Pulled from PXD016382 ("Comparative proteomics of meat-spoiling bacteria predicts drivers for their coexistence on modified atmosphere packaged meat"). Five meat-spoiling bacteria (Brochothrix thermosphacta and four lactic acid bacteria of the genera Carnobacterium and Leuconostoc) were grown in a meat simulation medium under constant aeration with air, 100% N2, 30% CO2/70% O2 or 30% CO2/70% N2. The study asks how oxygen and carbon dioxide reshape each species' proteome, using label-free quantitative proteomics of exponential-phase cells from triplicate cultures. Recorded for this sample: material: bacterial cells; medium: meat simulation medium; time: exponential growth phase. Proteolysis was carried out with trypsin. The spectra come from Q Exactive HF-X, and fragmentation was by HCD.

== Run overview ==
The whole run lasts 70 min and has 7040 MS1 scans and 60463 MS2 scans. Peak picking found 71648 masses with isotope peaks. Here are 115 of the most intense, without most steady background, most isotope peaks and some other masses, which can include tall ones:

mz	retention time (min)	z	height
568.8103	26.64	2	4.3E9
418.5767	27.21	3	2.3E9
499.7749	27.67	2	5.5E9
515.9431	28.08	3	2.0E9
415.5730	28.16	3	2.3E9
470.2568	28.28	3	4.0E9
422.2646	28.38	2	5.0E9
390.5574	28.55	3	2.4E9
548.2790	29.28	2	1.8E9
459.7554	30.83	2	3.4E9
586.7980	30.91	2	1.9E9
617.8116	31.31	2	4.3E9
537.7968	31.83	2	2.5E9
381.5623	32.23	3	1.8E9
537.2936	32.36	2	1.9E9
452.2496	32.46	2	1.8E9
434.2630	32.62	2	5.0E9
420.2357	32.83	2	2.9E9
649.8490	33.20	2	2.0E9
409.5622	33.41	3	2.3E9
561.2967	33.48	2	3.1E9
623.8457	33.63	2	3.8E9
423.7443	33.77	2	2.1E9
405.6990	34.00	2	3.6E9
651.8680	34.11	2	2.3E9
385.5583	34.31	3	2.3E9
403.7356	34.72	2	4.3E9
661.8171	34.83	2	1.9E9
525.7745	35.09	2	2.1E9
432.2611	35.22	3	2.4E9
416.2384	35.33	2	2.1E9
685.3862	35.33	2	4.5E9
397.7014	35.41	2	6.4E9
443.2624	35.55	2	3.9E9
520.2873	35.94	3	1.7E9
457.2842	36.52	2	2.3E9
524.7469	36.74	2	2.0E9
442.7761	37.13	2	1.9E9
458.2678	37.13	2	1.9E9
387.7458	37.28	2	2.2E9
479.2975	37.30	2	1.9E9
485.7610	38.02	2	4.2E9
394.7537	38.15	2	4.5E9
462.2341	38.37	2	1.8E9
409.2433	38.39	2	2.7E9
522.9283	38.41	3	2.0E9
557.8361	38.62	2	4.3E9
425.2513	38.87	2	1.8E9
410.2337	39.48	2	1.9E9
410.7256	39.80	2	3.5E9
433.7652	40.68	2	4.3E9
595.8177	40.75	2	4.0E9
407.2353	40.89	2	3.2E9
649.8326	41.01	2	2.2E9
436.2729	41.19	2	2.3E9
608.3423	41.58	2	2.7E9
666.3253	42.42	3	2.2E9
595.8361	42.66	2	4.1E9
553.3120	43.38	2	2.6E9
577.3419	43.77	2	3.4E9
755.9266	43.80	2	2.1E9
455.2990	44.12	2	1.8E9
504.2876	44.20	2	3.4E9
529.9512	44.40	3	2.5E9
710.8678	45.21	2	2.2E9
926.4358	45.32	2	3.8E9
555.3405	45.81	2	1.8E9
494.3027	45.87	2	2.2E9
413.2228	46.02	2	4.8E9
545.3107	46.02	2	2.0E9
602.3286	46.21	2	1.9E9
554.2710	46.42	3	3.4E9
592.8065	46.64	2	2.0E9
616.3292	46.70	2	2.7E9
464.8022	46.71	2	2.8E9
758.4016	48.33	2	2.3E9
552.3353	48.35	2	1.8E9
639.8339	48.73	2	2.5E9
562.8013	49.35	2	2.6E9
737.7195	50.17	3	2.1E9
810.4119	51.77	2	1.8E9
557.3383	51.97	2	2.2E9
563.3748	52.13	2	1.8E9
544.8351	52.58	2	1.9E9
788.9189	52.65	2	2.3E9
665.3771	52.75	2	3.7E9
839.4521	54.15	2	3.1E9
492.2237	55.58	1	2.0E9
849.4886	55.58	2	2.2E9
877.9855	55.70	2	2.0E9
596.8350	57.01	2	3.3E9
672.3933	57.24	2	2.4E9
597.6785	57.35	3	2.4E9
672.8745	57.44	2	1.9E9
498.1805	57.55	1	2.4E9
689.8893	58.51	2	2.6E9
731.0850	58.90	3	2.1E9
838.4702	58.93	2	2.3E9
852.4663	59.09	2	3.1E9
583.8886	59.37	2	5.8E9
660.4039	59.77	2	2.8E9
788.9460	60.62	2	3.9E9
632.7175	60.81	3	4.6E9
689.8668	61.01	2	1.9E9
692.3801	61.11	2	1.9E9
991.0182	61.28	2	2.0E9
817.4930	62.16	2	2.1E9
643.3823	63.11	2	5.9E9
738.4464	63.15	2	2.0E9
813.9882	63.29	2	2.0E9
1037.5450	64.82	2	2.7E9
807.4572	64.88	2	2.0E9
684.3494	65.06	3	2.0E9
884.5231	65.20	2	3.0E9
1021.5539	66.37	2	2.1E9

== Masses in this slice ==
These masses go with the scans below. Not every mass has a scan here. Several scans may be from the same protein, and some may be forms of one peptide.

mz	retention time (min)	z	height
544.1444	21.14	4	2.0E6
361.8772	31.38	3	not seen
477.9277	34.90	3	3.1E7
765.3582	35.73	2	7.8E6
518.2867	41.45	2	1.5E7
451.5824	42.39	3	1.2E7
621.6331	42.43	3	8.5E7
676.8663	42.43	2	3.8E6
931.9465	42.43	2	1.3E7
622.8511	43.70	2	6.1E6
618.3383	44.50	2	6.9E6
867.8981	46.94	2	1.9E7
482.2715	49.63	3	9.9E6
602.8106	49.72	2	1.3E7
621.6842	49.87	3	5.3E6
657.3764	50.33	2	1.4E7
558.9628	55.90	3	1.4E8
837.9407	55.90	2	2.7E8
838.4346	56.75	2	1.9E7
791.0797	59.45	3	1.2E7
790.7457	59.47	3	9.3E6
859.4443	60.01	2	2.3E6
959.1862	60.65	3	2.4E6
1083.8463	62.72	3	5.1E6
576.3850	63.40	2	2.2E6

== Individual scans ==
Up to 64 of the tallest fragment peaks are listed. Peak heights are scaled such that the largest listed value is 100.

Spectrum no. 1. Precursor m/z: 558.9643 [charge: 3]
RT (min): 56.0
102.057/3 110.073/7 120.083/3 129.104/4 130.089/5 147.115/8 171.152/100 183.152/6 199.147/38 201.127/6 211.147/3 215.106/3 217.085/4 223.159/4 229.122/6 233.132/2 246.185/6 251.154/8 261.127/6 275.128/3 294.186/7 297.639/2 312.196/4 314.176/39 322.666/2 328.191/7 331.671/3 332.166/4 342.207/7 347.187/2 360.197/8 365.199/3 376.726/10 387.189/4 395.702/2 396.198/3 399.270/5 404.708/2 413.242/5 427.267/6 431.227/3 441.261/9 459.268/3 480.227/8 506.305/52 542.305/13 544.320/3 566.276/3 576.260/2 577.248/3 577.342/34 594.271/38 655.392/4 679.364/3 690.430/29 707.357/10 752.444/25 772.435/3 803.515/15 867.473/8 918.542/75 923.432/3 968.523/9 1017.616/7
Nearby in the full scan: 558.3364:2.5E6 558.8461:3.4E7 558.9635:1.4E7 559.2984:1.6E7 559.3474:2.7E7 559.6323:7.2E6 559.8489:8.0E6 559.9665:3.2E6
Call: HLNDNITDPITFFK (firm)
Protein: Putative PitB transporter accessory protein (ykaA, A0A2X0QN62)
Assigned peaks: 594.27 b5; 752.44 y6; 542.31 y4; 376.73 y6^2+; 707.36 b6; 968.52 y8; 251.15 b2; 867.47 y7; 147.12 y1; 480.23 b4; 294.19 y2; 110.07 immonium H; 130.09 y1-NH3; 129.10 y1-H2O; 223.16 a2; 312.20 int(PIT); 655.39 y5; 577.25 b5-NH3; 679.36 a6; 566.28 a5; 396.20 int(TFF); 120.08 immonium F; 365.20 b3; 923.43 b8; 459.27 int(PITF); 404.71 b7^2+; 297.64 b5^2+; 395.70 b7-H2O^2+; 576.26 b5-H2O; 347.19 b3-H2O
Probable co-eluting peptide: VVDLLAPYVK [z=2] - 199.15 b2; 246.19 y2; 314.18 b3; 506.31 y4; 577.34 y5; 690.43 y6; 803.52 y7; 918.54 y8; 1017.62 y9

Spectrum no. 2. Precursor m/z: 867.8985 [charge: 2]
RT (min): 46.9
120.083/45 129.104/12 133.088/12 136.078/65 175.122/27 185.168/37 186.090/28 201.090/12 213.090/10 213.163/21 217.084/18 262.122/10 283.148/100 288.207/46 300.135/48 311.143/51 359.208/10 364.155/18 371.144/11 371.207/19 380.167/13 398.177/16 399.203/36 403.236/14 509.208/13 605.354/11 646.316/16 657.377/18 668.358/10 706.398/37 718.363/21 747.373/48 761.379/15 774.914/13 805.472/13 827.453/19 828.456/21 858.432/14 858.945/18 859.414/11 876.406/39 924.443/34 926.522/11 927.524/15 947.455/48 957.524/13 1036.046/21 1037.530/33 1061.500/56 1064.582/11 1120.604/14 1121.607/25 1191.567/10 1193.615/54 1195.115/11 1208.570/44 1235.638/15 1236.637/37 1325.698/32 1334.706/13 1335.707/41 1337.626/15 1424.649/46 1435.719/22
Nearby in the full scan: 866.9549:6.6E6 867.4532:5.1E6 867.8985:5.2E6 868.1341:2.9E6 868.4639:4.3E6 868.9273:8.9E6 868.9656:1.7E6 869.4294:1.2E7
Call: YFSEFNAETQDDLR (firm)
Protein: Putative PitB transporter accessory protein (ykaA, A0A2X0QN62)
Assigned peaks: 283.15 a2; 136.08 immonium Y; 1061.50 y9; 311.14 b2; 947.46 y8; 747.37 y6; 288.21 y2; 1424.65 y12; 120.08 immonium F; 1208.57 y10; 186.09 int(NA); 175.12 y1; 364.16 int(FSE); 217.08 int(SE); 398.18 b3; 1337.63 y11; 403.24 y3; 509.21 b4-H2O; 380.17 b3-H2O; 201.09 int(AE); 262.12 int(FN)

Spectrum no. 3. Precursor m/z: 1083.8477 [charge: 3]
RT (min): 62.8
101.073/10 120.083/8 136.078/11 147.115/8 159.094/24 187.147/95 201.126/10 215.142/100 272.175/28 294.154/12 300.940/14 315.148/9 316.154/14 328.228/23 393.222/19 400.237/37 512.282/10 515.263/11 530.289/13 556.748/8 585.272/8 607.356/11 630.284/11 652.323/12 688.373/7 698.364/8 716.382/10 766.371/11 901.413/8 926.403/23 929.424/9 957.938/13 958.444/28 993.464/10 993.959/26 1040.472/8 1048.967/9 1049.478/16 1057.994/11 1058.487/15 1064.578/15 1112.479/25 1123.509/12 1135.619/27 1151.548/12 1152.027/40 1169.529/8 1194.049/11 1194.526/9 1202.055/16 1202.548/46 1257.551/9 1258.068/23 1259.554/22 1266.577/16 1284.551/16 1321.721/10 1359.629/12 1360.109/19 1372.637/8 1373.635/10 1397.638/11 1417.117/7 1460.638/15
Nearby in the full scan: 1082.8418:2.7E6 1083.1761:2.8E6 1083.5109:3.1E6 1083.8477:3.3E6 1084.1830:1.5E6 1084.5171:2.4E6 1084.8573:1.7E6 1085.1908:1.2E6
Call: YREAYEDLEDIADGC[+57.0215]QSVANTLETIVM[+15.9949]K (good)
Protein: Putative PitB transporter accessory protein (ykaA, A0A2X0QN62)
Assigned peaks: 1135.62 y10; 393.22 y3; 1049.48 b18-H2O^2+ isotope; 1284.55 b10; 1064.58 y9; 294.15 y2; 607.36 y5; 1397.64 b11; 136.08 immonium Y; 1321.72 y12; 101.07 immonium Q; 716.38 y13-H2O^2+; 1048.97 b18-H2O^2+; 585.27 b9^2+; 1040.47 b8; 1169.53 b9; 147.12 y1

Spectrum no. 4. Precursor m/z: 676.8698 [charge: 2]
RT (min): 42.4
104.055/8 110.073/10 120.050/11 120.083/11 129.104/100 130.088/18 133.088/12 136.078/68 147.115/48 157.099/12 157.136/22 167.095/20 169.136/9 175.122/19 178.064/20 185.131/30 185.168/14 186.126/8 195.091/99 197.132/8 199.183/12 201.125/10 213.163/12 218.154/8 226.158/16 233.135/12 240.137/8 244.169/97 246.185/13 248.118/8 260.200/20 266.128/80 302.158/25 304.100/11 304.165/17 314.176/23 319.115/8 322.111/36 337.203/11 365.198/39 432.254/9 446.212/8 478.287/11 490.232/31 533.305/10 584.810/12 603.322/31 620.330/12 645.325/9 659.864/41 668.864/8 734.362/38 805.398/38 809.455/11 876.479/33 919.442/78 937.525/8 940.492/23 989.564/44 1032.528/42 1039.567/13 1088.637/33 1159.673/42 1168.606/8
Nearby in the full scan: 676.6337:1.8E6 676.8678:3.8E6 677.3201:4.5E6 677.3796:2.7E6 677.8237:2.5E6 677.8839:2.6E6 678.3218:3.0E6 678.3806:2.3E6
Call: LAEVMKEYELK (firm)
Protein: Putative PitB transporter accessory protein (ykaA, A0A2X0QN62)
Assigned peaks: 129.10 y1-H2O; 136.08 immonium Y; 147.12 y1; 185.13 b2; 314.18 b3; 940.49 y7; 157.14 a2; 260.20 y2; 130.09 y1-NH3; 1039.57 y8; 584.81 y9^2+; 620.33 y10^2+; 809.46 y6; 104.06 immonium M; 1168.61 y9
Probable co-eluting peptide: GHAVITELTGEVK [z=2] - 195.09 b2; 246.19 y2; 266.13 b3; 365.20 b4; 432.25 y4; 478.29 b5; 533.31 y5; 876.48 y8; 989.56 y9; 1088.64 y10; 1159.67 y11

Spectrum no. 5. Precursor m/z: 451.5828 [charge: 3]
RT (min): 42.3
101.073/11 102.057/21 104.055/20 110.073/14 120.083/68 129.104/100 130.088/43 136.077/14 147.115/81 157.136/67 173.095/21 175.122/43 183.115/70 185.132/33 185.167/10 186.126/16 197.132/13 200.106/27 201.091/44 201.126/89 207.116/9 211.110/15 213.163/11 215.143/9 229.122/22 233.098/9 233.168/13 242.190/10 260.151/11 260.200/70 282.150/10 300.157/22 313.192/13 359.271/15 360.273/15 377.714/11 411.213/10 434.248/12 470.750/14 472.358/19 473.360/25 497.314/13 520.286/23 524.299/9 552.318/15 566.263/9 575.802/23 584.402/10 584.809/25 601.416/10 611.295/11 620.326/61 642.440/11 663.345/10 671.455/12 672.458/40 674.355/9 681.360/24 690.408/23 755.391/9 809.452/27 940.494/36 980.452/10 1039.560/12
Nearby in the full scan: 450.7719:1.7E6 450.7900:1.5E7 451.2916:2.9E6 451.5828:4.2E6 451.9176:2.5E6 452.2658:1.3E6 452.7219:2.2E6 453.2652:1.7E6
The same neutral mass as scan 4, in a different charge state and at about the same time. Recurring here: scan 4's b2, y1, y2, y6, y7, y8, y9^2+ and y10^2+.
Call: LAEVMKEYELK (firm)
Protein: Putative PitB transporter accessory protein (ykaA, A0A2X0QN62)
Assigned peaks: 129.10 y1-H2O; 147.12 y1; 260.20 y2; 157.14 a2; 620.33 y10^2+; 130.09 y1-NH3; 940.49 y7; 185.13 b2; 809.45 y6; 584.81 y9^2+; 681.36 y5; 520.29 y8^2+; 575.80 y9-H2O^2+; 102.06 immonium E; 104.06 immonium M; 470.75 y7^2+; 136.08 immonium Y; 1039.56 y8; 242.19 y2-H2O; 663.35 y5-H2O
Probable co-eluting peptide: EVAQIVLK [z=2] - 229.12 b2; 300.16 b3; 359.27 y3; 472.36 y4; 671.46 y6

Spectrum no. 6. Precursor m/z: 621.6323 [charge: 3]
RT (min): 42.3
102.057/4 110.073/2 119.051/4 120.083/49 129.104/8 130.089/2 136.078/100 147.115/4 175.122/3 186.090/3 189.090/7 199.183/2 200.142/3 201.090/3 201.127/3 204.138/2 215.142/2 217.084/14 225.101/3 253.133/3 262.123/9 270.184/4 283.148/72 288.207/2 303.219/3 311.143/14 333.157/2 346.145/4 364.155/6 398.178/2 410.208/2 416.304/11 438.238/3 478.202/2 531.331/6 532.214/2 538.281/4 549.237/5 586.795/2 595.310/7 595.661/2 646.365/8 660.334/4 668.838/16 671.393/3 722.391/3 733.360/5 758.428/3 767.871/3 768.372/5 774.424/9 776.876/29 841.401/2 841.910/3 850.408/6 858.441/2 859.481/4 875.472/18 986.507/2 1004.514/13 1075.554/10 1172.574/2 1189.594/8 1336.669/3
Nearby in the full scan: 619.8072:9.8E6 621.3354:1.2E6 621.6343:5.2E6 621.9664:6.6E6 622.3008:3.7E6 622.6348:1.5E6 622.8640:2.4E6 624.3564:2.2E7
Relative to scan 2, this peptide measures about 128.09 Da heavier. The peaks in common include scan 2's b2 and b3. Moved by the same mass: scan 2's y1 to 303.22 (y2 here), y2 to 416.30 (y3 here), y3 to 531.33 (y4 here), y6 to 875.47 (y7 here), y8 to 1075.55 (y9 here).
Call: YFSEFNAETQDDLRK (firm)
Protein: Putative PitB transporter accessory protein (ykaA, A0A2X0QN62)
Assigned peaks: 136.08 immonium Y; 283.15 a2; 120.08 immonium F; 776.88 y13^2+; 875.47 y7; 668.84 y11^2+; 217.08 int(SE); 311.14 b2; 1004.51 y8; 416.30 y3; 1075.55 y9; 774.42 y6; 262.12 int(FN); 129.10 y1-H2O; 646.37 y5; 1189.59 y10; 189.09 int(SE-CO); 364.16 int(FSE); 850.41 y14^2+; 531.33 y4; 768.37 y13-H2O^2+ isotope; 733.36 y12^2+; 147.12 y1; 346.15 int(FSE-H2O); 102.06 immonium E; 538.28 y9^2+; 438.24 y7^2+; 767.87 y13-H2O^2+; 1336.67 y11; 186.09 int(NA); 303.22 y2; 841.91 y14-H2O^2+ isotope; 200.14 y3-NH3^2+; 201.09 int(AE); 398.18 b3; 841.40 y14-H2O^2+; 478.20 int(SEFN); 986.51 y8-H2O; 858.44 y7-NH3; 130.09 y1-NH3; 586.80 y10-NH3^2+; 1172.57 y10-NH3
Probable co-eluting peptide: IGVITSPTGAAVR [z=2] - 175.12 y1; 270.18 b3; 671.39 y7; 758.43 y8; 859.48 y9

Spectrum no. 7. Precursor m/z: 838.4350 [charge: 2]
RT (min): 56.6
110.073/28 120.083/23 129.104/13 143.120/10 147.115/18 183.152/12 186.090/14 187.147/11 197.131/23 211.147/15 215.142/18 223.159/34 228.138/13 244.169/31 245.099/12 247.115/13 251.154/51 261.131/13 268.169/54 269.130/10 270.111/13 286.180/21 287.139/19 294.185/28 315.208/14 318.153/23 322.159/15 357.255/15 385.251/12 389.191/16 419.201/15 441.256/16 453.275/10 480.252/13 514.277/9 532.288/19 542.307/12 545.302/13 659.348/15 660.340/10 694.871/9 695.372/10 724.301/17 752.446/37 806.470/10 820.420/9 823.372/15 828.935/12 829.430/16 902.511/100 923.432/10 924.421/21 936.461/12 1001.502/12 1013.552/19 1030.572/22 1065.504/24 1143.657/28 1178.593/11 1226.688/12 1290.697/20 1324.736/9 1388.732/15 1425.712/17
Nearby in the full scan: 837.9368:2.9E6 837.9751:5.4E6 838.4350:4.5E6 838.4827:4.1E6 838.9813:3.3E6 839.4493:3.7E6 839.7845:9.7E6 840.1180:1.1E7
Call: HLN[+0.9840]DNITDPITFFK (tentative); or HLNDN[+0.9840]ITDPITFFK (tentative)
Protein: Putative PitB transporter accessory protein (ykaA, A0A2X0QN62), if the peptide is right
Assigned peaks for the leading candidate: 251.15 b2; 752.45 y6; 223.16 a2; 294.19 y2; 110.07 immonium H; 120.08 immonium F; 924.42 b8; 147.12 y1; 1425.71 y12; 829.43 precursor-H2O^2+; 441.26 y3; 129.10 y1-H2O; 542.31 y4

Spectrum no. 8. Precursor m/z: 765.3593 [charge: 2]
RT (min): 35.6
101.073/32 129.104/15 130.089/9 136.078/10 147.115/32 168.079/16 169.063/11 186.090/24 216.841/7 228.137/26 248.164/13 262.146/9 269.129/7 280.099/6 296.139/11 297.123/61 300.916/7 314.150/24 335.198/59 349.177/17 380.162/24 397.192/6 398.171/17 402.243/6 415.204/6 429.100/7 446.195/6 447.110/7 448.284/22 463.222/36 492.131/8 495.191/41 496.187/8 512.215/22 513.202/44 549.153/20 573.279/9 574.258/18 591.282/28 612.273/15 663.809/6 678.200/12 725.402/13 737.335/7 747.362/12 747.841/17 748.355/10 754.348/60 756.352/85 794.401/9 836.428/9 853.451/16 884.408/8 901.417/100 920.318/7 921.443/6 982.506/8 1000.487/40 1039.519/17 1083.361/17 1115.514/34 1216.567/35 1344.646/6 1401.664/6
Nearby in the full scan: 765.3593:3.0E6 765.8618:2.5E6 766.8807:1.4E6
Call: QGQTDVFYQNSDK (firm)
Protein: Corrinoid adenosyltransferase (pduO, A0A1D2KHX5)
Assigned peaks: 901.42 y7; 756.35 precursor-H2O^2+; 297.12 b3-NH3; 754.35 y6; 513.20 b5-NH3; 1000.49 y8; 463.22 y4; 1216.57 y10; 1115.51 y9; 101.07 a1; 147.12 y1; 591.28 y5; 186.09 b2; 314.15 b3; 512.22 b5-H2O; 574.26 y5-NH3; 398.17 b4-NH3; 349.18 y3; 168.08 b2-H2O; 129.10 y1-H2O; 612.27 b6-NH3; 169.06 b2-NH3; 296.14 b3-H2O; 136.08 immonium Y; 130.09 y1-NH3; 262.15 y2; 446.20 y4-NH3; 663.81 y11-H2O^2+; 415.20 b4; 397.19 b4-H2O

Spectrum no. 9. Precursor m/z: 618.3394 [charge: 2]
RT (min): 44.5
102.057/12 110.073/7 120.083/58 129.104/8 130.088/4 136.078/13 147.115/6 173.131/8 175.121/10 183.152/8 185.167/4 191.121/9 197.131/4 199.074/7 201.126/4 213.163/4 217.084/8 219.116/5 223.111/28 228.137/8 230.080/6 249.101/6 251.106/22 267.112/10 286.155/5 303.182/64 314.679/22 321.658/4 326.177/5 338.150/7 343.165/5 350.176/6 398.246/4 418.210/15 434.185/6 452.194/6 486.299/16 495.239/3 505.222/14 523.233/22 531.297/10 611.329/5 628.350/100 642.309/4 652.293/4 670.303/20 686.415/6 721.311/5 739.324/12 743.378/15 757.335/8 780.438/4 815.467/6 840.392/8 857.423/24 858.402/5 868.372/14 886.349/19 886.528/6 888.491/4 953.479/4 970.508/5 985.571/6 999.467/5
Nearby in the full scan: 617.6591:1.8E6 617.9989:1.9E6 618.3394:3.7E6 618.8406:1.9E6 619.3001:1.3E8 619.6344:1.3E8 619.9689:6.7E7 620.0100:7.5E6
Call: SYVAESLPIEK (good)
Protein: Regulatory protein YycH domain-containing protein (CNY62_05435, A0A291KFQ8)
Assigned peaks: 223.11 a2; 251.11 b2; 486.30 y4; 136.08 immonium Y; 102.06 immonium E; 129.10 y1-H2O; 147.12 y1; 350.18 b3; 815.47 y7; 686.42 y6; 985.57 y9; 130.09 y1-NH3
Probable co-eluting peptide: EHANAFSELNDPIDQR [z=3] - 175.12 y1; 267.11 b2; 303.18 y2; 338.15 b3; 418.21 y3; 452.19 b4; 523.23 b5; 531.30 y4; 628.35 y5; 670.30 b6; 743.38 y6; 757.34 b7; 857.42 y7; 970.51 y8; 999.47 b9

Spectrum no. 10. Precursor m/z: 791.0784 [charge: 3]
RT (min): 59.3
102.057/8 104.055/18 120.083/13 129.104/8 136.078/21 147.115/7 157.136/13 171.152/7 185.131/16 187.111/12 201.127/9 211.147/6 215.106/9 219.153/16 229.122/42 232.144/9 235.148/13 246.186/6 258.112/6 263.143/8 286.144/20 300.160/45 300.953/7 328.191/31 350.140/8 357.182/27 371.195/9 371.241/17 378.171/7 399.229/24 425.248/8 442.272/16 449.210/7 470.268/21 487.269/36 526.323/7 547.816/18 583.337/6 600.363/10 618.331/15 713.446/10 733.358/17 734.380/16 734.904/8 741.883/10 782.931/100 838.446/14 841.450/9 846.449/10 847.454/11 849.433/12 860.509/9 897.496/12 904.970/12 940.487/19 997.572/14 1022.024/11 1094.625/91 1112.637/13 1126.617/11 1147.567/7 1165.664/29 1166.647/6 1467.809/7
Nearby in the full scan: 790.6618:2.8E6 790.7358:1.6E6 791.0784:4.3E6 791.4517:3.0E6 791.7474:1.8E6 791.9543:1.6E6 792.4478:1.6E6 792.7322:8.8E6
Call: IDVYADEPPMIEHFIIPGGTR selected as M+1 (firm)
Protein: Corrinoid adenosyltransferase (pduO, A0A1D2KHX5)
Assigned peaks: 782.93 y14^2+; 229.12 b2; 487.27 y5; 328.19 b3; 136.08 immonium Y; 940.49 y17^2+; 104.06 immonium M; 838.45 y15-H2O^2+; 997.57 y9; 120.08 immonium F; 904.97 y16^2+; 1126.62 y10; 847.45 y15^2+; 1022.02 y18^2+; 713.45 y7; 201.13 a2; 860.51 y8; 350.14 int(YAD); 102.06 immonium E; 449.21 int(DVYA); 378.17 int(DVY); 1467.81 y13

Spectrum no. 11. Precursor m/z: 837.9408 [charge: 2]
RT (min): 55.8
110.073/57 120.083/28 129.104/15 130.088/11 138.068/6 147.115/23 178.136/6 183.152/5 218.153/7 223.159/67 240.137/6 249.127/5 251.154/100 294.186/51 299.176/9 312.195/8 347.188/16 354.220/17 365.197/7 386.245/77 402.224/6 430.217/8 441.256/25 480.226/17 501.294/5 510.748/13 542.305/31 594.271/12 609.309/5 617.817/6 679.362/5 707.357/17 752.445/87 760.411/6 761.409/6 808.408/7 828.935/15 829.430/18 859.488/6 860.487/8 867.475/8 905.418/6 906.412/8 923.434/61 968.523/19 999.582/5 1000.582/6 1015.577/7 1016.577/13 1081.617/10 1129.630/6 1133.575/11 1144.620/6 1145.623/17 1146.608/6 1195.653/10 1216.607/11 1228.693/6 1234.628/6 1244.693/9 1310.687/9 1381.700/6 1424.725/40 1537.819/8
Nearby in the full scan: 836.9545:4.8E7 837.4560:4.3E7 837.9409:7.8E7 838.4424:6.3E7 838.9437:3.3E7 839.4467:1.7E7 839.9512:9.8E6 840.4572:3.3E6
The same neutral mass as scan 1, at another charge and at about the same time. Shared peaks include scan 1's b6, b8, y1, y2, y4, y6, y7 and y8.
Call: HLNDNITDPITFFK (firm)
Protein: Putative PitB transporter accessory protein (ykaA, A0A2X0QN62)
Assigned peaks: 251.15 b2; 752.45 y6; 223.16 a2; 923.43 b8; 110.07 immonium H; 294.19 y2; 1424.73 y12; 542.31 y4; 120.08 immonium F; 441.26 y3; 147.12 y1; 968.52 y8; 829.43 precursor-NH3^2+; 480.23 b4; 707.36 b6; 347.19 b3-H2O; 828.94 precursor-H2O^2+; 129.10 y1-H2O; 510.75 b9^2+; 594.27 b5; 1216.61 b11-H2O; 130.09 y1-NH3; 1133.58 b10; 1081.62 y9; 1195.65 y10; 1310.69 y11; 867.48 y7; 1537.82 y13; 906.41 b8-NH3; 312.20 int(PIT); 365.20 b3; 808.41 b7; 1234.63 b11; 1381.70 b12; 617.82 b11^2+; 905.42 b8-H2O; 760.41 y13-H2O^2+; 679.36 a6; 249.13 int(TF)
Probable co-eluting peptide: AGLGMVEGVVNM[+15.9949]IPAAK [z=2] - 218.15 y2; 299.18 b4; 386.25 y4; 430.22 b5; 859.49 y8; 1015.58 y10; 1144.62 y11

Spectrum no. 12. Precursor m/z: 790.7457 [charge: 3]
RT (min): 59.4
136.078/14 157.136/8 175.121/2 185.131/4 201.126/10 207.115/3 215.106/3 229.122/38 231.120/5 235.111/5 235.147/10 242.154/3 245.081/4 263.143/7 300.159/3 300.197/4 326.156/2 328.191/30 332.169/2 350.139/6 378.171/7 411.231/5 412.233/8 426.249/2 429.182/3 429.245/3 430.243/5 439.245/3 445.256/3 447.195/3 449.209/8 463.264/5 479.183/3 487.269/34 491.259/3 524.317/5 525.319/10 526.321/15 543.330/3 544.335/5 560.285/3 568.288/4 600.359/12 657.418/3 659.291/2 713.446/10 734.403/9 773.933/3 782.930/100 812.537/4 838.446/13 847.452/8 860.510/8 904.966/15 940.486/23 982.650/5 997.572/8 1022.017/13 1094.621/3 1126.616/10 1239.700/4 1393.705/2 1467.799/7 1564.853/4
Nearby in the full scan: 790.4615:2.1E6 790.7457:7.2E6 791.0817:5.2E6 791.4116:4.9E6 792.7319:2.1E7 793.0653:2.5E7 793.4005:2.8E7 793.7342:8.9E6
Call: IDVYADEPPMIEHFIIPGGTR (firm)
Protein: Corrinoid adenosyltransferase (pduO, A0A1D2KHX5)
Assigned peaks: 782.93 y14^2+; 229.12 b2; 487.27 y5; 328.19 b3; 940.49 y17^2+; 904.97 y16^2+; 136.08 immonium Y; 838.45 y15-H2O^2+; 1022.02 y18^2+; 600.36 y6; 1126.62 y10; 201.13 a2; 235.15 int(VY-CO); 713.45 y7; 734.40 y13^2+; 997.57 y9; 449.21 int(DVYA); 860.51 y8; 847.45 y15^2+; 263.14 int(VY); 1467.80 y13; 378.17 int(DVY); 350.14 int(YAD); 235.11 int(YA); 463.26 a4; 1239.70 y11; 568.29 int(PPMIE); 1564.85 y14; 300.20 a3; 245.08 int(DE); 479.18 int(YADE); 439.25 int(PPMI); 491.26 b4; 215.11 int(DV); 207.12 int(YA-CO); 326.16 int(PPM); 175.12 y1

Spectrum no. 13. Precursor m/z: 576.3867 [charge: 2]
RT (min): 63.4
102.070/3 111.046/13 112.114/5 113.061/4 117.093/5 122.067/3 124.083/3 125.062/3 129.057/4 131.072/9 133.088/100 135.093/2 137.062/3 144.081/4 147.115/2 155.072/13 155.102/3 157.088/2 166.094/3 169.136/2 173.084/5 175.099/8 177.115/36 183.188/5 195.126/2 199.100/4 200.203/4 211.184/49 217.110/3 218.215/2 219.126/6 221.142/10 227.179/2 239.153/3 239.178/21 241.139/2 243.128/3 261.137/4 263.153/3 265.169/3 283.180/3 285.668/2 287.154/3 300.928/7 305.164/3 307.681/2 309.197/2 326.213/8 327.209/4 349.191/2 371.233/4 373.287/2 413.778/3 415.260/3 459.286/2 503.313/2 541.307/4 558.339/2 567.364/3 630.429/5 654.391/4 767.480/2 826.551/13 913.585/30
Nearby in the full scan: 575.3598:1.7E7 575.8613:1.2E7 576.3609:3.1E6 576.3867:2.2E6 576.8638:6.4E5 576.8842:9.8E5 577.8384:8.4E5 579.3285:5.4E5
Call: no reliable match

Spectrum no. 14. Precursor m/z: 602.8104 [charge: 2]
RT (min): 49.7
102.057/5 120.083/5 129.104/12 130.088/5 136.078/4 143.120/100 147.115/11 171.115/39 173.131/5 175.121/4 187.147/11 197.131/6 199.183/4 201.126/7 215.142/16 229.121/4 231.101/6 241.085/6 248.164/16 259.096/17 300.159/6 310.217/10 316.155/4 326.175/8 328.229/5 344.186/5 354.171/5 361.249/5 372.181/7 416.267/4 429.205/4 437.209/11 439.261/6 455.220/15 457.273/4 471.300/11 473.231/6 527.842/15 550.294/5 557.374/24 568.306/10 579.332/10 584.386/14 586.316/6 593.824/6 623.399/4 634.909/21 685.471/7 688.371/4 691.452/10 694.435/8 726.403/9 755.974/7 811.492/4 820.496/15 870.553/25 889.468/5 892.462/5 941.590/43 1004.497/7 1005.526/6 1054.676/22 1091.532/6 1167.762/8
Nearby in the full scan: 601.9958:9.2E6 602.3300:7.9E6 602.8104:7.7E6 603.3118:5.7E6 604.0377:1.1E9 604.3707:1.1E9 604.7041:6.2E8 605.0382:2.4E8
Call: LSDYFYAVAR (good)
Protein: Corrinoid adenosyltransferase (pduO, A0A1D2KHX5)
Assigned peaks: 579.33 y5; 726.40 y6; 1004.50 y8; 201.13 b2; 1091.53 y9; 889.47 y7; 120.08 immonium F; 173.13 a2; 136.08 immonium Y; 416.27 y4; 316.16 b3; 175.12 y1

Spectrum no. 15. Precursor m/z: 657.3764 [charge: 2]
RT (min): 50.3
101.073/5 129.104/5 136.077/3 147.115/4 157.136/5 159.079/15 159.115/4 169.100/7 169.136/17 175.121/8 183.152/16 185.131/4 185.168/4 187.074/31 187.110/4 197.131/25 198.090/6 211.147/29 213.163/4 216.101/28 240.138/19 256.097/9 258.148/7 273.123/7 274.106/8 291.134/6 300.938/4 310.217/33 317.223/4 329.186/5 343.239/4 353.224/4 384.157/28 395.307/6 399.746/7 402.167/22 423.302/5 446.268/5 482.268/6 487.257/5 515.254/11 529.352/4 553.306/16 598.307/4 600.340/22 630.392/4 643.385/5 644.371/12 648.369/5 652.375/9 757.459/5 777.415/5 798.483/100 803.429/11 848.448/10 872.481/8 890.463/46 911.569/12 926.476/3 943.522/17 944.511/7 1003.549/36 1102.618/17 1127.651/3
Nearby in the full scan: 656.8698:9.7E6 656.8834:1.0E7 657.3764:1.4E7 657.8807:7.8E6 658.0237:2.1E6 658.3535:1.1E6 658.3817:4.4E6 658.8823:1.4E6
Call: VSAIADLPLSEAK (good)
Protein: Regulatory protein YycH domain-containing protein (CNY62_05435, A0A291KFQ8)
Assigned peaks: 240.14 b3-H2O; 943.52 y9; 644.37 y6; 652.38 b7-H2O; 872.48 y8; 169.10 b2-H2O; 258.15 b3; 648.37 precursor-H2O^2+; 329.19 y3-H2O; 129.10 y1-H2O; 757.46 y7; 353.22 b4-H2O; 147.12 y1; 187.11 b2; 159.12 a2; 1127.65 y11
Probable co-eluting peptide: DASQIPAALEAVK [z=2] - 187.07 b2; 274.11 b3; 317.22 y3; 402.17 b4; 446.27 y4; 515.25 b5; 630.39 y6; 798.48 y8; 911.57 y9

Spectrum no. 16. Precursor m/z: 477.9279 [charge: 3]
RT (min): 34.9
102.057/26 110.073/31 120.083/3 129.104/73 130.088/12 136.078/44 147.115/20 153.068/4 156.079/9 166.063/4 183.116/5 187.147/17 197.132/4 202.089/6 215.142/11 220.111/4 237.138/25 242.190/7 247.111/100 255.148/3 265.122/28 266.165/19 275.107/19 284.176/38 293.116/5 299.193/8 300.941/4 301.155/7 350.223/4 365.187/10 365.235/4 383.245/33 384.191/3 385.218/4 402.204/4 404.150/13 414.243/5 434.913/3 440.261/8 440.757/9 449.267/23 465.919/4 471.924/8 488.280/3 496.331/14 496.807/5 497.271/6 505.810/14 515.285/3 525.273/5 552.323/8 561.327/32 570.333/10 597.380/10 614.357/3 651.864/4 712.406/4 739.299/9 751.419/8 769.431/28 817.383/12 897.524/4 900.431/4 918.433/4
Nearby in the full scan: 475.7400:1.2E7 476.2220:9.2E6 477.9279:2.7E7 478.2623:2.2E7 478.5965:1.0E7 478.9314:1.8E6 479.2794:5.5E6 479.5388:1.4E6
Call: EYELKGDTLVHK (firm)
Protein: Putative PitB transporter accessory protein (ykaA, A0A2X0QN62)
Assigned peaks: 129.10 y1-H2O; 136.08 immonium Y; 284.18 y2; 383.25 y3; 561.33 y10-H2O^2+; 110.07 immonium H; 265.12 a2; 769.43 y7; 102.06 a1; 237.14 int(VH); 449.27 y8^2+; 147.12 y1; 266.17 y2-H2O; 275.11 b2-H2O; 187.15 int(TL-CO); 505.81 y9^2+; 496.33 y4; 404.15 b3-H2O; 130.09 y1-NH3; 817.38 b7-H2O; 215.14 int(TL); 570.33 y10^2+; 597.38 y5; 440.76 y8-NH3^2+; 440.26 y8-H2O^2+; 299.19 y5^2+; 471.92 precursor-H2O^3+; 751.42 y7-H2O; 301.16 int(KGD); 242.19 int(LK); 293.12 b2; 525.27 b9^2+; 496.81 y9-H2O^2+; 414.24 int(LKGD); 365.24 y3-H2O; 651.86 y11^2+; 197.13 int(TL-H2O); 350.22 int(LVH); 402.20 int(KGDT); 897.52 y8; 385.22 y7^2+; 712.41 y6; 918.43 b8-H2O; 434.91 y11^3+

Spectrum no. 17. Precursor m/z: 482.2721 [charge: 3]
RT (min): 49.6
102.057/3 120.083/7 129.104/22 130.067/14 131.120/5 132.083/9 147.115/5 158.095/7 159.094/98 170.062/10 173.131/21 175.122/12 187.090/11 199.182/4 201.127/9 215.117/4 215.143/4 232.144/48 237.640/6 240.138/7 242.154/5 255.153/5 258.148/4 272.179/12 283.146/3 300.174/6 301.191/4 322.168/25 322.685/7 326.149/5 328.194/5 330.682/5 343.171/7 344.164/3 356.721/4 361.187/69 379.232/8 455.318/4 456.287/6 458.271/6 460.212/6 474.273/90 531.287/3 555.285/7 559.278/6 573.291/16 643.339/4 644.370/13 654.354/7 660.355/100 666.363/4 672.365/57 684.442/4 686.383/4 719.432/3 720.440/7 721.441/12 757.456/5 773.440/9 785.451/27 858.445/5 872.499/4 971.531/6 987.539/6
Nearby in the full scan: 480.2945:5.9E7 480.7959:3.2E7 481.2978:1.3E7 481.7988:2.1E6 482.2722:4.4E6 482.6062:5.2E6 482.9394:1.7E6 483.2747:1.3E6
Call: LSEKDVIWLEGR (firm)
Protein: Corrinoid adenosyltransferase (pduO, A0A1D2KHX5)
Assigned peaks: 660.36 y5; 159.09 immonium W; 474.27 y4; 361.19 y3; 672.37 b6; 232.14 y2; 785.45 b7; 322.17 y5-NH3^2+; 173.13 a2; 573.29 b5; 644.37 a6; 175.12 y1; 272.18 int(IW-CO); 201.13 b2; 773.44 y6; 158.10 y1-NH3; 654.35 b6-H2O; 240.14 int(EK-H2O); 555.29 b5-H2O; 456.29 int(KDVI); 971.53 b8; 300.17 int(IW); 460.21 int(SEKD); 987.54 y8; 458.27 b4; 237.64 y4^2+; 757.46 a7; 328.19 int(DVI); 330.68 y5^2+; 666.36 y11^2+; 258.15 int(EK); 215.12 y2-NH3; 344.16 y3-NH3; 102.06 immonium E

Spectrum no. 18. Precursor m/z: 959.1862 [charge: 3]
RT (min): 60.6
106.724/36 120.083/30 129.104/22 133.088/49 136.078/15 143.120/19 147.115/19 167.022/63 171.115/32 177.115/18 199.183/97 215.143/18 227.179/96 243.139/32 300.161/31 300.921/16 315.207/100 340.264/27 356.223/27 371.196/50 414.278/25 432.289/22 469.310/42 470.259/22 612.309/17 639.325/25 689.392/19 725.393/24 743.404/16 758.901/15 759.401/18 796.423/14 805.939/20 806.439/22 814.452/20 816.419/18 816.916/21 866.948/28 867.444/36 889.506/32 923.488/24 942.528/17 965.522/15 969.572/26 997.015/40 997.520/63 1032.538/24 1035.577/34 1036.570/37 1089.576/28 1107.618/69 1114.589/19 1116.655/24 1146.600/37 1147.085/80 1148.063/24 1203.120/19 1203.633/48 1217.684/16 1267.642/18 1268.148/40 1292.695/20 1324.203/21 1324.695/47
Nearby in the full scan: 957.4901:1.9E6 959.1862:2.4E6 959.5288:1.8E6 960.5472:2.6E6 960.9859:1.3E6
Call: IILELN[+0.9840]NAFITPIEREDM[+15.9949]LELTNR selected as M+1 (fair); or IILELNN[+0.9840]AFITPIEREDM[+15.9949]LELTNR selected as M+1 (speculative); or IILELNNAFITPIEREDM[+15.9949]LELTNR selected as M+2 (speculative)
Protein: Putative PitB transporter accessory protein (ykaA, A0A2X0QN62)
Assigned peaks for the leading candidate: 199.18 a2; 227.18 b2; 1147.09 y19^2+; 997.52 y16^2+ isotope; 1203.63 y20^2+; 1324.70 y22^2+; 469.31 b4; 997.02 y16^2+; 1268.15 y21^2+; 867.44 y14^2+ isotope; 120.08 immonium F; 866.95 y14^2+; 1089.58 y18^2+; 340.26 b3; 356.22 int(ILE); 923.49 y15^2+; 1032.54 y17^2+; 816.92 y13^2+ isotope; 816.42 y13^2+

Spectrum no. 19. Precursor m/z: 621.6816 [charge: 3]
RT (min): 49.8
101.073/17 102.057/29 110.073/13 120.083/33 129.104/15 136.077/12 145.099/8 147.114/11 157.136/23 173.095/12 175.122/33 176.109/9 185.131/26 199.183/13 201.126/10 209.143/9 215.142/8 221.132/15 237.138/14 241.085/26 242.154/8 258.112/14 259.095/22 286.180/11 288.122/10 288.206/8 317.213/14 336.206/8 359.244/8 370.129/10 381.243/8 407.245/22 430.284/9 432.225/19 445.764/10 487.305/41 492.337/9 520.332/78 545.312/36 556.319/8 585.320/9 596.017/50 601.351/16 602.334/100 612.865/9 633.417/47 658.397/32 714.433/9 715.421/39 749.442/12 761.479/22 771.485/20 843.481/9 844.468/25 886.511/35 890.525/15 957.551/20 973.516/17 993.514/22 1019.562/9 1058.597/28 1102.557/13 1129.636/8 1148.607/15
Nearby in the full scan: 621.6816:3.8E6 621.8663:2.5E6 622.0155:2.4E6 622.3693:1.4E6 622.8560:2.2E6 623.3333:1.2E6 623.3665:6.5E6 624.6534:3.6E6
Call: HVVALLQEEEIN[+0.9840]GAALR (firm)
Protein: Corrinoid adenosyltransferase (pduO, A0A1D2KHX5)
Assigned peaks: 602.33 y6; 520.33 b5; 633.42 b6; 487.31 y5; 715.42 y7; 175.12 y1; 102.06 immonium E; 185.13 int(AL); 241.09 int(EE-H2O); 844.47 y8; 157.14 int(AL-CO); 761.48 b7; 259.10 int(EE); 407.25 b4; 973.52 y9; 101.07 immonium Q; 1148.61 b10; 890.53 b8; 237.14 b2; 258.11 int(QE); 317.21 b6^2+; 1102.56 y10; 110.07 immonium H; 445.76 b8^2+; 1019.56 b9; 430.28 y4; 209.14 a2; 492.34 a5; 336.21 b3; 242.15 int(LQ); 359.24 y3; 381.24 b7^2+; 288.21 y2

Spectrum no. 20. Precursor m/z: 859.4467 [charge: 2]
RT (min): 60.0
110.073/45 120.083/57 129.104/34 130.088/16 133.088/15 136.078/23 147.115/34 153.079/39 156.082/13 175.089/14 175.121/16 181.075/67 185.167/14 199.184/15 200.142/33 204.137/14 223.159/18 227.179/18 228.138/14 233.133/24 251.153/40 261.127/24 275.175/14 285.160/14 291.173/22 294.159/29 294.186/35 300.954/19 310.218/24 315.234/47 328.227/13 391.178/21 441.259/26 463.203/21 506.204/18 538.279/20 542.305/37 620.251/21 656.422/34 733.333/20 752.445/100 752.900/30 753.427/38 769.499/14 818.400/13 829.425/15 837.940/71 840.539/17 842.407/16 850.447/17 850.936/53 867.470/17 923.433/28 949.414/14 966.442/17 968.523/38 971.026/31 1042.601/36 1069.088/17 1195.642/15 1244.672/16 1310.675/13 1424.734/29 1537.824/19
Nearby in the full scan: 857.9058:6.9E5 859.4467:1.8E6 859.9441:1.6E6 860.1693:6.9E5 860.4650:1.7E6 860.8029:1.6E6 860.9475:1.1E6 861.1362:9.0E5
Against scan 1, this peptide measures about 43.01 Da heavier. The peaks in common include scan 1's y1, y2, y4, y6, y7 and y8. Shifted by that mass: scan 1's b2 to 294.16, b8 to 966.44.
Call: [+43.0058]-HLNDNITDPITFFK (good)
Protein: Putative PitB transporter accessory protein (ykaA, A0A2X0QN62)
Assigned peaks: 752.45 y6; 181.08 b1; 120.08 immonium F; 850.94 precursor-NH3^2+; 110.07 immonium H; 153.08 a1; 968.52 y8; 542.31 y4; 294.19 y2; 129.10 y1-H2O; 147.12 y1; 200.14 int(LN-CO); 1424.73 y12; 294.16 b2; 441.26 y3; 620.25 b5-NH3; 391.18 b3-NH3; 733.33 b6-NH3; 1537.82 y13; 506.20 b4-NH3; 966.44 b8; 850.45 y7-NH3; 867.47 y7; 130.09 y1-NH3; 228.14 int(LN); 949.41 b8-NH3; 1310.68 y11

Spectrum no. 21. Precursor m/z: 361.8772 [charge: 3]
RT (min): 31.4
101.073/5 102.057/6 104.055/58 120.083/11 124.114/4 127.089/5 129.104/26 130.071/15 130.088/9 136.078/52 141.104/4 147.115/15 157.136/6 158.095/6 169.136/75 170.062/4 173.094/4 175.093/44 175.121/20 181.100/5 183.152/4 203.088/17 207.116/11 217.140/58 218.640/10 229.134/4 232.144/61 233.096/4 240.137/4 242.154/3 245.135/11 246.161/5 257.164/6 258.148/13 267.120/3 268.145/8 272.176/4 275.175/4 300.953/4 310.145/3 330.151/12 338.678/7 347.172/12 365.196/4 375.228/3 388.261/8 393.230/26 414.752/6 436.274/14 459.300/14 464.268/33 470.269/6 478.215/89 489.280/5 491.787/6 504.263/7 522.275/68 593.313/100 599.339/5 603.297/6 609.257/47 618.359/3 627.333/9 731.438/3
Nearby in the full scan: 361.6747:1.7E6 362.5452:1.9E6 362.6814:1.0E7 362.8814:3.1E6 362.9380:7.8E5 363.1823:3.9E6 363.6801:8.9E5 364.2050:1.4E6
Call: unknown

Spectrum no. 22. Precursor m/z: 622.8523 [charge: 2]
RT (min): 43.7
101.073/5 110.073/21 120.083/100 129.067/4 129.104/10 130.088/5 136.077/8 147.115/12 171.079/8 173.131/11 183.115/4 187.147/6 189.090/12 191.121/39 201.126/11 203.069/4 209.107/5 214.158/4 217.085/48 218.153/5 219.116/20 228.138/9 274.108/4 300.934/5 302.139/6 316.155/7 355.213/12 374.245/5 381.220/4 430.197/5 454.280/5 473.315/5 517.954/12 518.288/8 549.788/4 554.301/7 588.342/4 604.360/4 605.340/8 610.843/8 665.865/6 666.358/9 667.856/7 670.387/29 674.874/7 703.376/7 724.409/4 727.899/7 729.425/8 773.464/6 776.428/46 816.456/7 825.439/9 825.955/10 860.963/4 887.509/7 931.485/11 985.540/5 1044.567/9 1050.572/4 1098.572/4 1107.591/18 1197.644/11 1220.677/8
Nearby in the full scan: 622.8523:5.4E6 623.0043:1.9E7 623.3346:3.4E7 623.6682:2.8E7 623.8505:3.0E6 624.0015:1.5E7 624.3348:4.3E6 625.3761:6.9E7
Call: VTLDSPTAALEK (good)
Protein: Regulatory protein YycH domain-containing protein (CNY62_05435, A0A291KFQ8)
Assigned peaks: 147.12 y1; 931.49 y9; 173.13 a2; 201.13 b2; 129.10 y1-H2O; 1044.57 y10; 729.43 y7; 816.46 y8; 130.09 y1-NH3; 1098.57 b11; 183.12 b2-H2O
Probable co-eluting peptide: FASDVQLGYNGKDVNLK [z=3] - 219.12 b2; 374.25 y3; 473.32 y4; 588.34 y5; 773.46 y7; 887.51 y8; 1050.57 y9; 1107.59 y10; 1220.68 y11

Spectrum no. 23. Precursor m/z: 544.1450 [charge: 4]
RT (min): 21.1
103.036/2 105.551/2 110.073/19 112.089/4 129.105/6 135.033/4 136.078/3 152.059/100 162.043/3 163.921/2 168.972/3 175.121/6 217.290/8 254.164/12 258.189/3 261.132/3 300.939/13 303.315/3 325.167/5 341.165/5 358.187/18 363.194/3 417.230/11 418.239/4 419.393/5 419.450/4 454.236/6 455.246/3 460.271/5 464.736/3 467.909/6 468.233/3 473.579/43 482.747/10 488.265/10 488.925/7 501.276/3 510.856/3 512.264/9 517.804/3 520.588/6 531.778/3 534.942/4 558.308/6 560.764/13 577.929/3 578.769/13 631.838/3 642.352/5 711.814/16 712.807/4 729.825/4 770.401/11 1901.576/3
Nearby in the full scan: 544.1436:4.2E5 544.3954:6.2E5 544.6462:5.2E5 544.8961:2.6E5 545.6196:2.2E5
Call: no peptide assigned

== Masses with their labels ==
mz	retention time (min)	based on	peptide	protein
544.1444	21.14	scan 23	unassigned	-
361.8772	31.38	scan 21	unassigned	-
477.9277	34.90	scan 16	EYELKGDTLVHK	ykaA
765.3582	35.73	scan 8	QGQTDVFYQNSDK	pduO
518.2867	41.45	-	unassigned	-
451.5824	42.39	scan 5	LAEVMKEYELK	ykaA
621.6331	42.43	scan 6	YFSEFNAETQDDLRK	ykaA
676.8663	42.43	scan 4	LAEVMKEYELK	ykaA
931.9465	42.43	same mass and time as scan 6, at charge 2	YFSEFNAETQDDLRK	ykaA
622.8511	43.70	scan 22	VTLDSPTAALEK	Regulatory protein YycH domain-containing protein (A0A291KFQ8)
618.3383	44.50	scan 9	SYVAESLPIEK	Regulatory protein YycH domain-containing protein (A0A291KFQ8)
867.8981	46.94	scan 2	YFSEFNAETQDDLR	ykaA
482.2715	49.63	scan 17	LSEKDVIWLEGR	pduO
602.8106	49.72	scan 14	LSDYFYAVAR	pduO
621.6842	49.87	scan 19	HVVALLQEEEIN[+0.9840]GAALR	pduO
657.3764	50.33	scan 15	VSAIADLPLSEAK	Regulatory protein YycH domain-containing protein (A0A291KFQ8)
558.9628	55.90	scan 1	HLNDNITDPITFFK	ykaA
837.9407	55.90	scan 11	HLNDNITDPITFFK	ykaA
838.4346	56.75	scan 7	HLN[+0.9840]DNITDPITFFK (only a guess)	ykaA, if the peptide is right
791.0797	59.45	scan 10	IDVYADEPPMIEHFIIPGGTR selected as M+1	pduO
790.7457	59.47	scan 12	IDVYADEPPMIEHFIIPGGTR	pduO
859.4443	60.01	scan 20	[+43.0058]-HLNDNITDPITFFK	ykaA
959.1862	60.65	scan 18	IILELN[+0.9840]NAFITPIEREDM[+15.9949]LELTNR selected as M+1 (uncertain)	ykaA
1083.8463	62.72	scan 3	YREAYEDLEDIADGC[+57.0215]QSVANTLETIVM[+15.9949]K	ykaA
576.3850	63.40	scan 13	unassigned	-

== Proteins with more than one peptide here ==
- Scans 1, 2, 3, 4, 5, 6, 11, 16, 18 and 20: 7 peptides of Putative PitB transporter accessory protein (ykaA, A0A2X0QN62). These scans cover residues 27-83 and 163-204 of its 206 residues. Scan 7 may belong here too.
- Scans 8, 10, 12, 14, 17 and 19: 5 peptides of Corrinoid adenosyltransferase (pduO, A0A1D2KHX5). These scans cover residues 84-116, 134-150, 155-164 and 170-182 of its 187 residues.
- Scans 9, 15 and 22: 3 peptides of Regulatory protein YycH domain-containing protein (CNY62_05435, A0A291KFQ8). These scans cover residues 167-179, 216-226 and 367-378 of its 426 residues.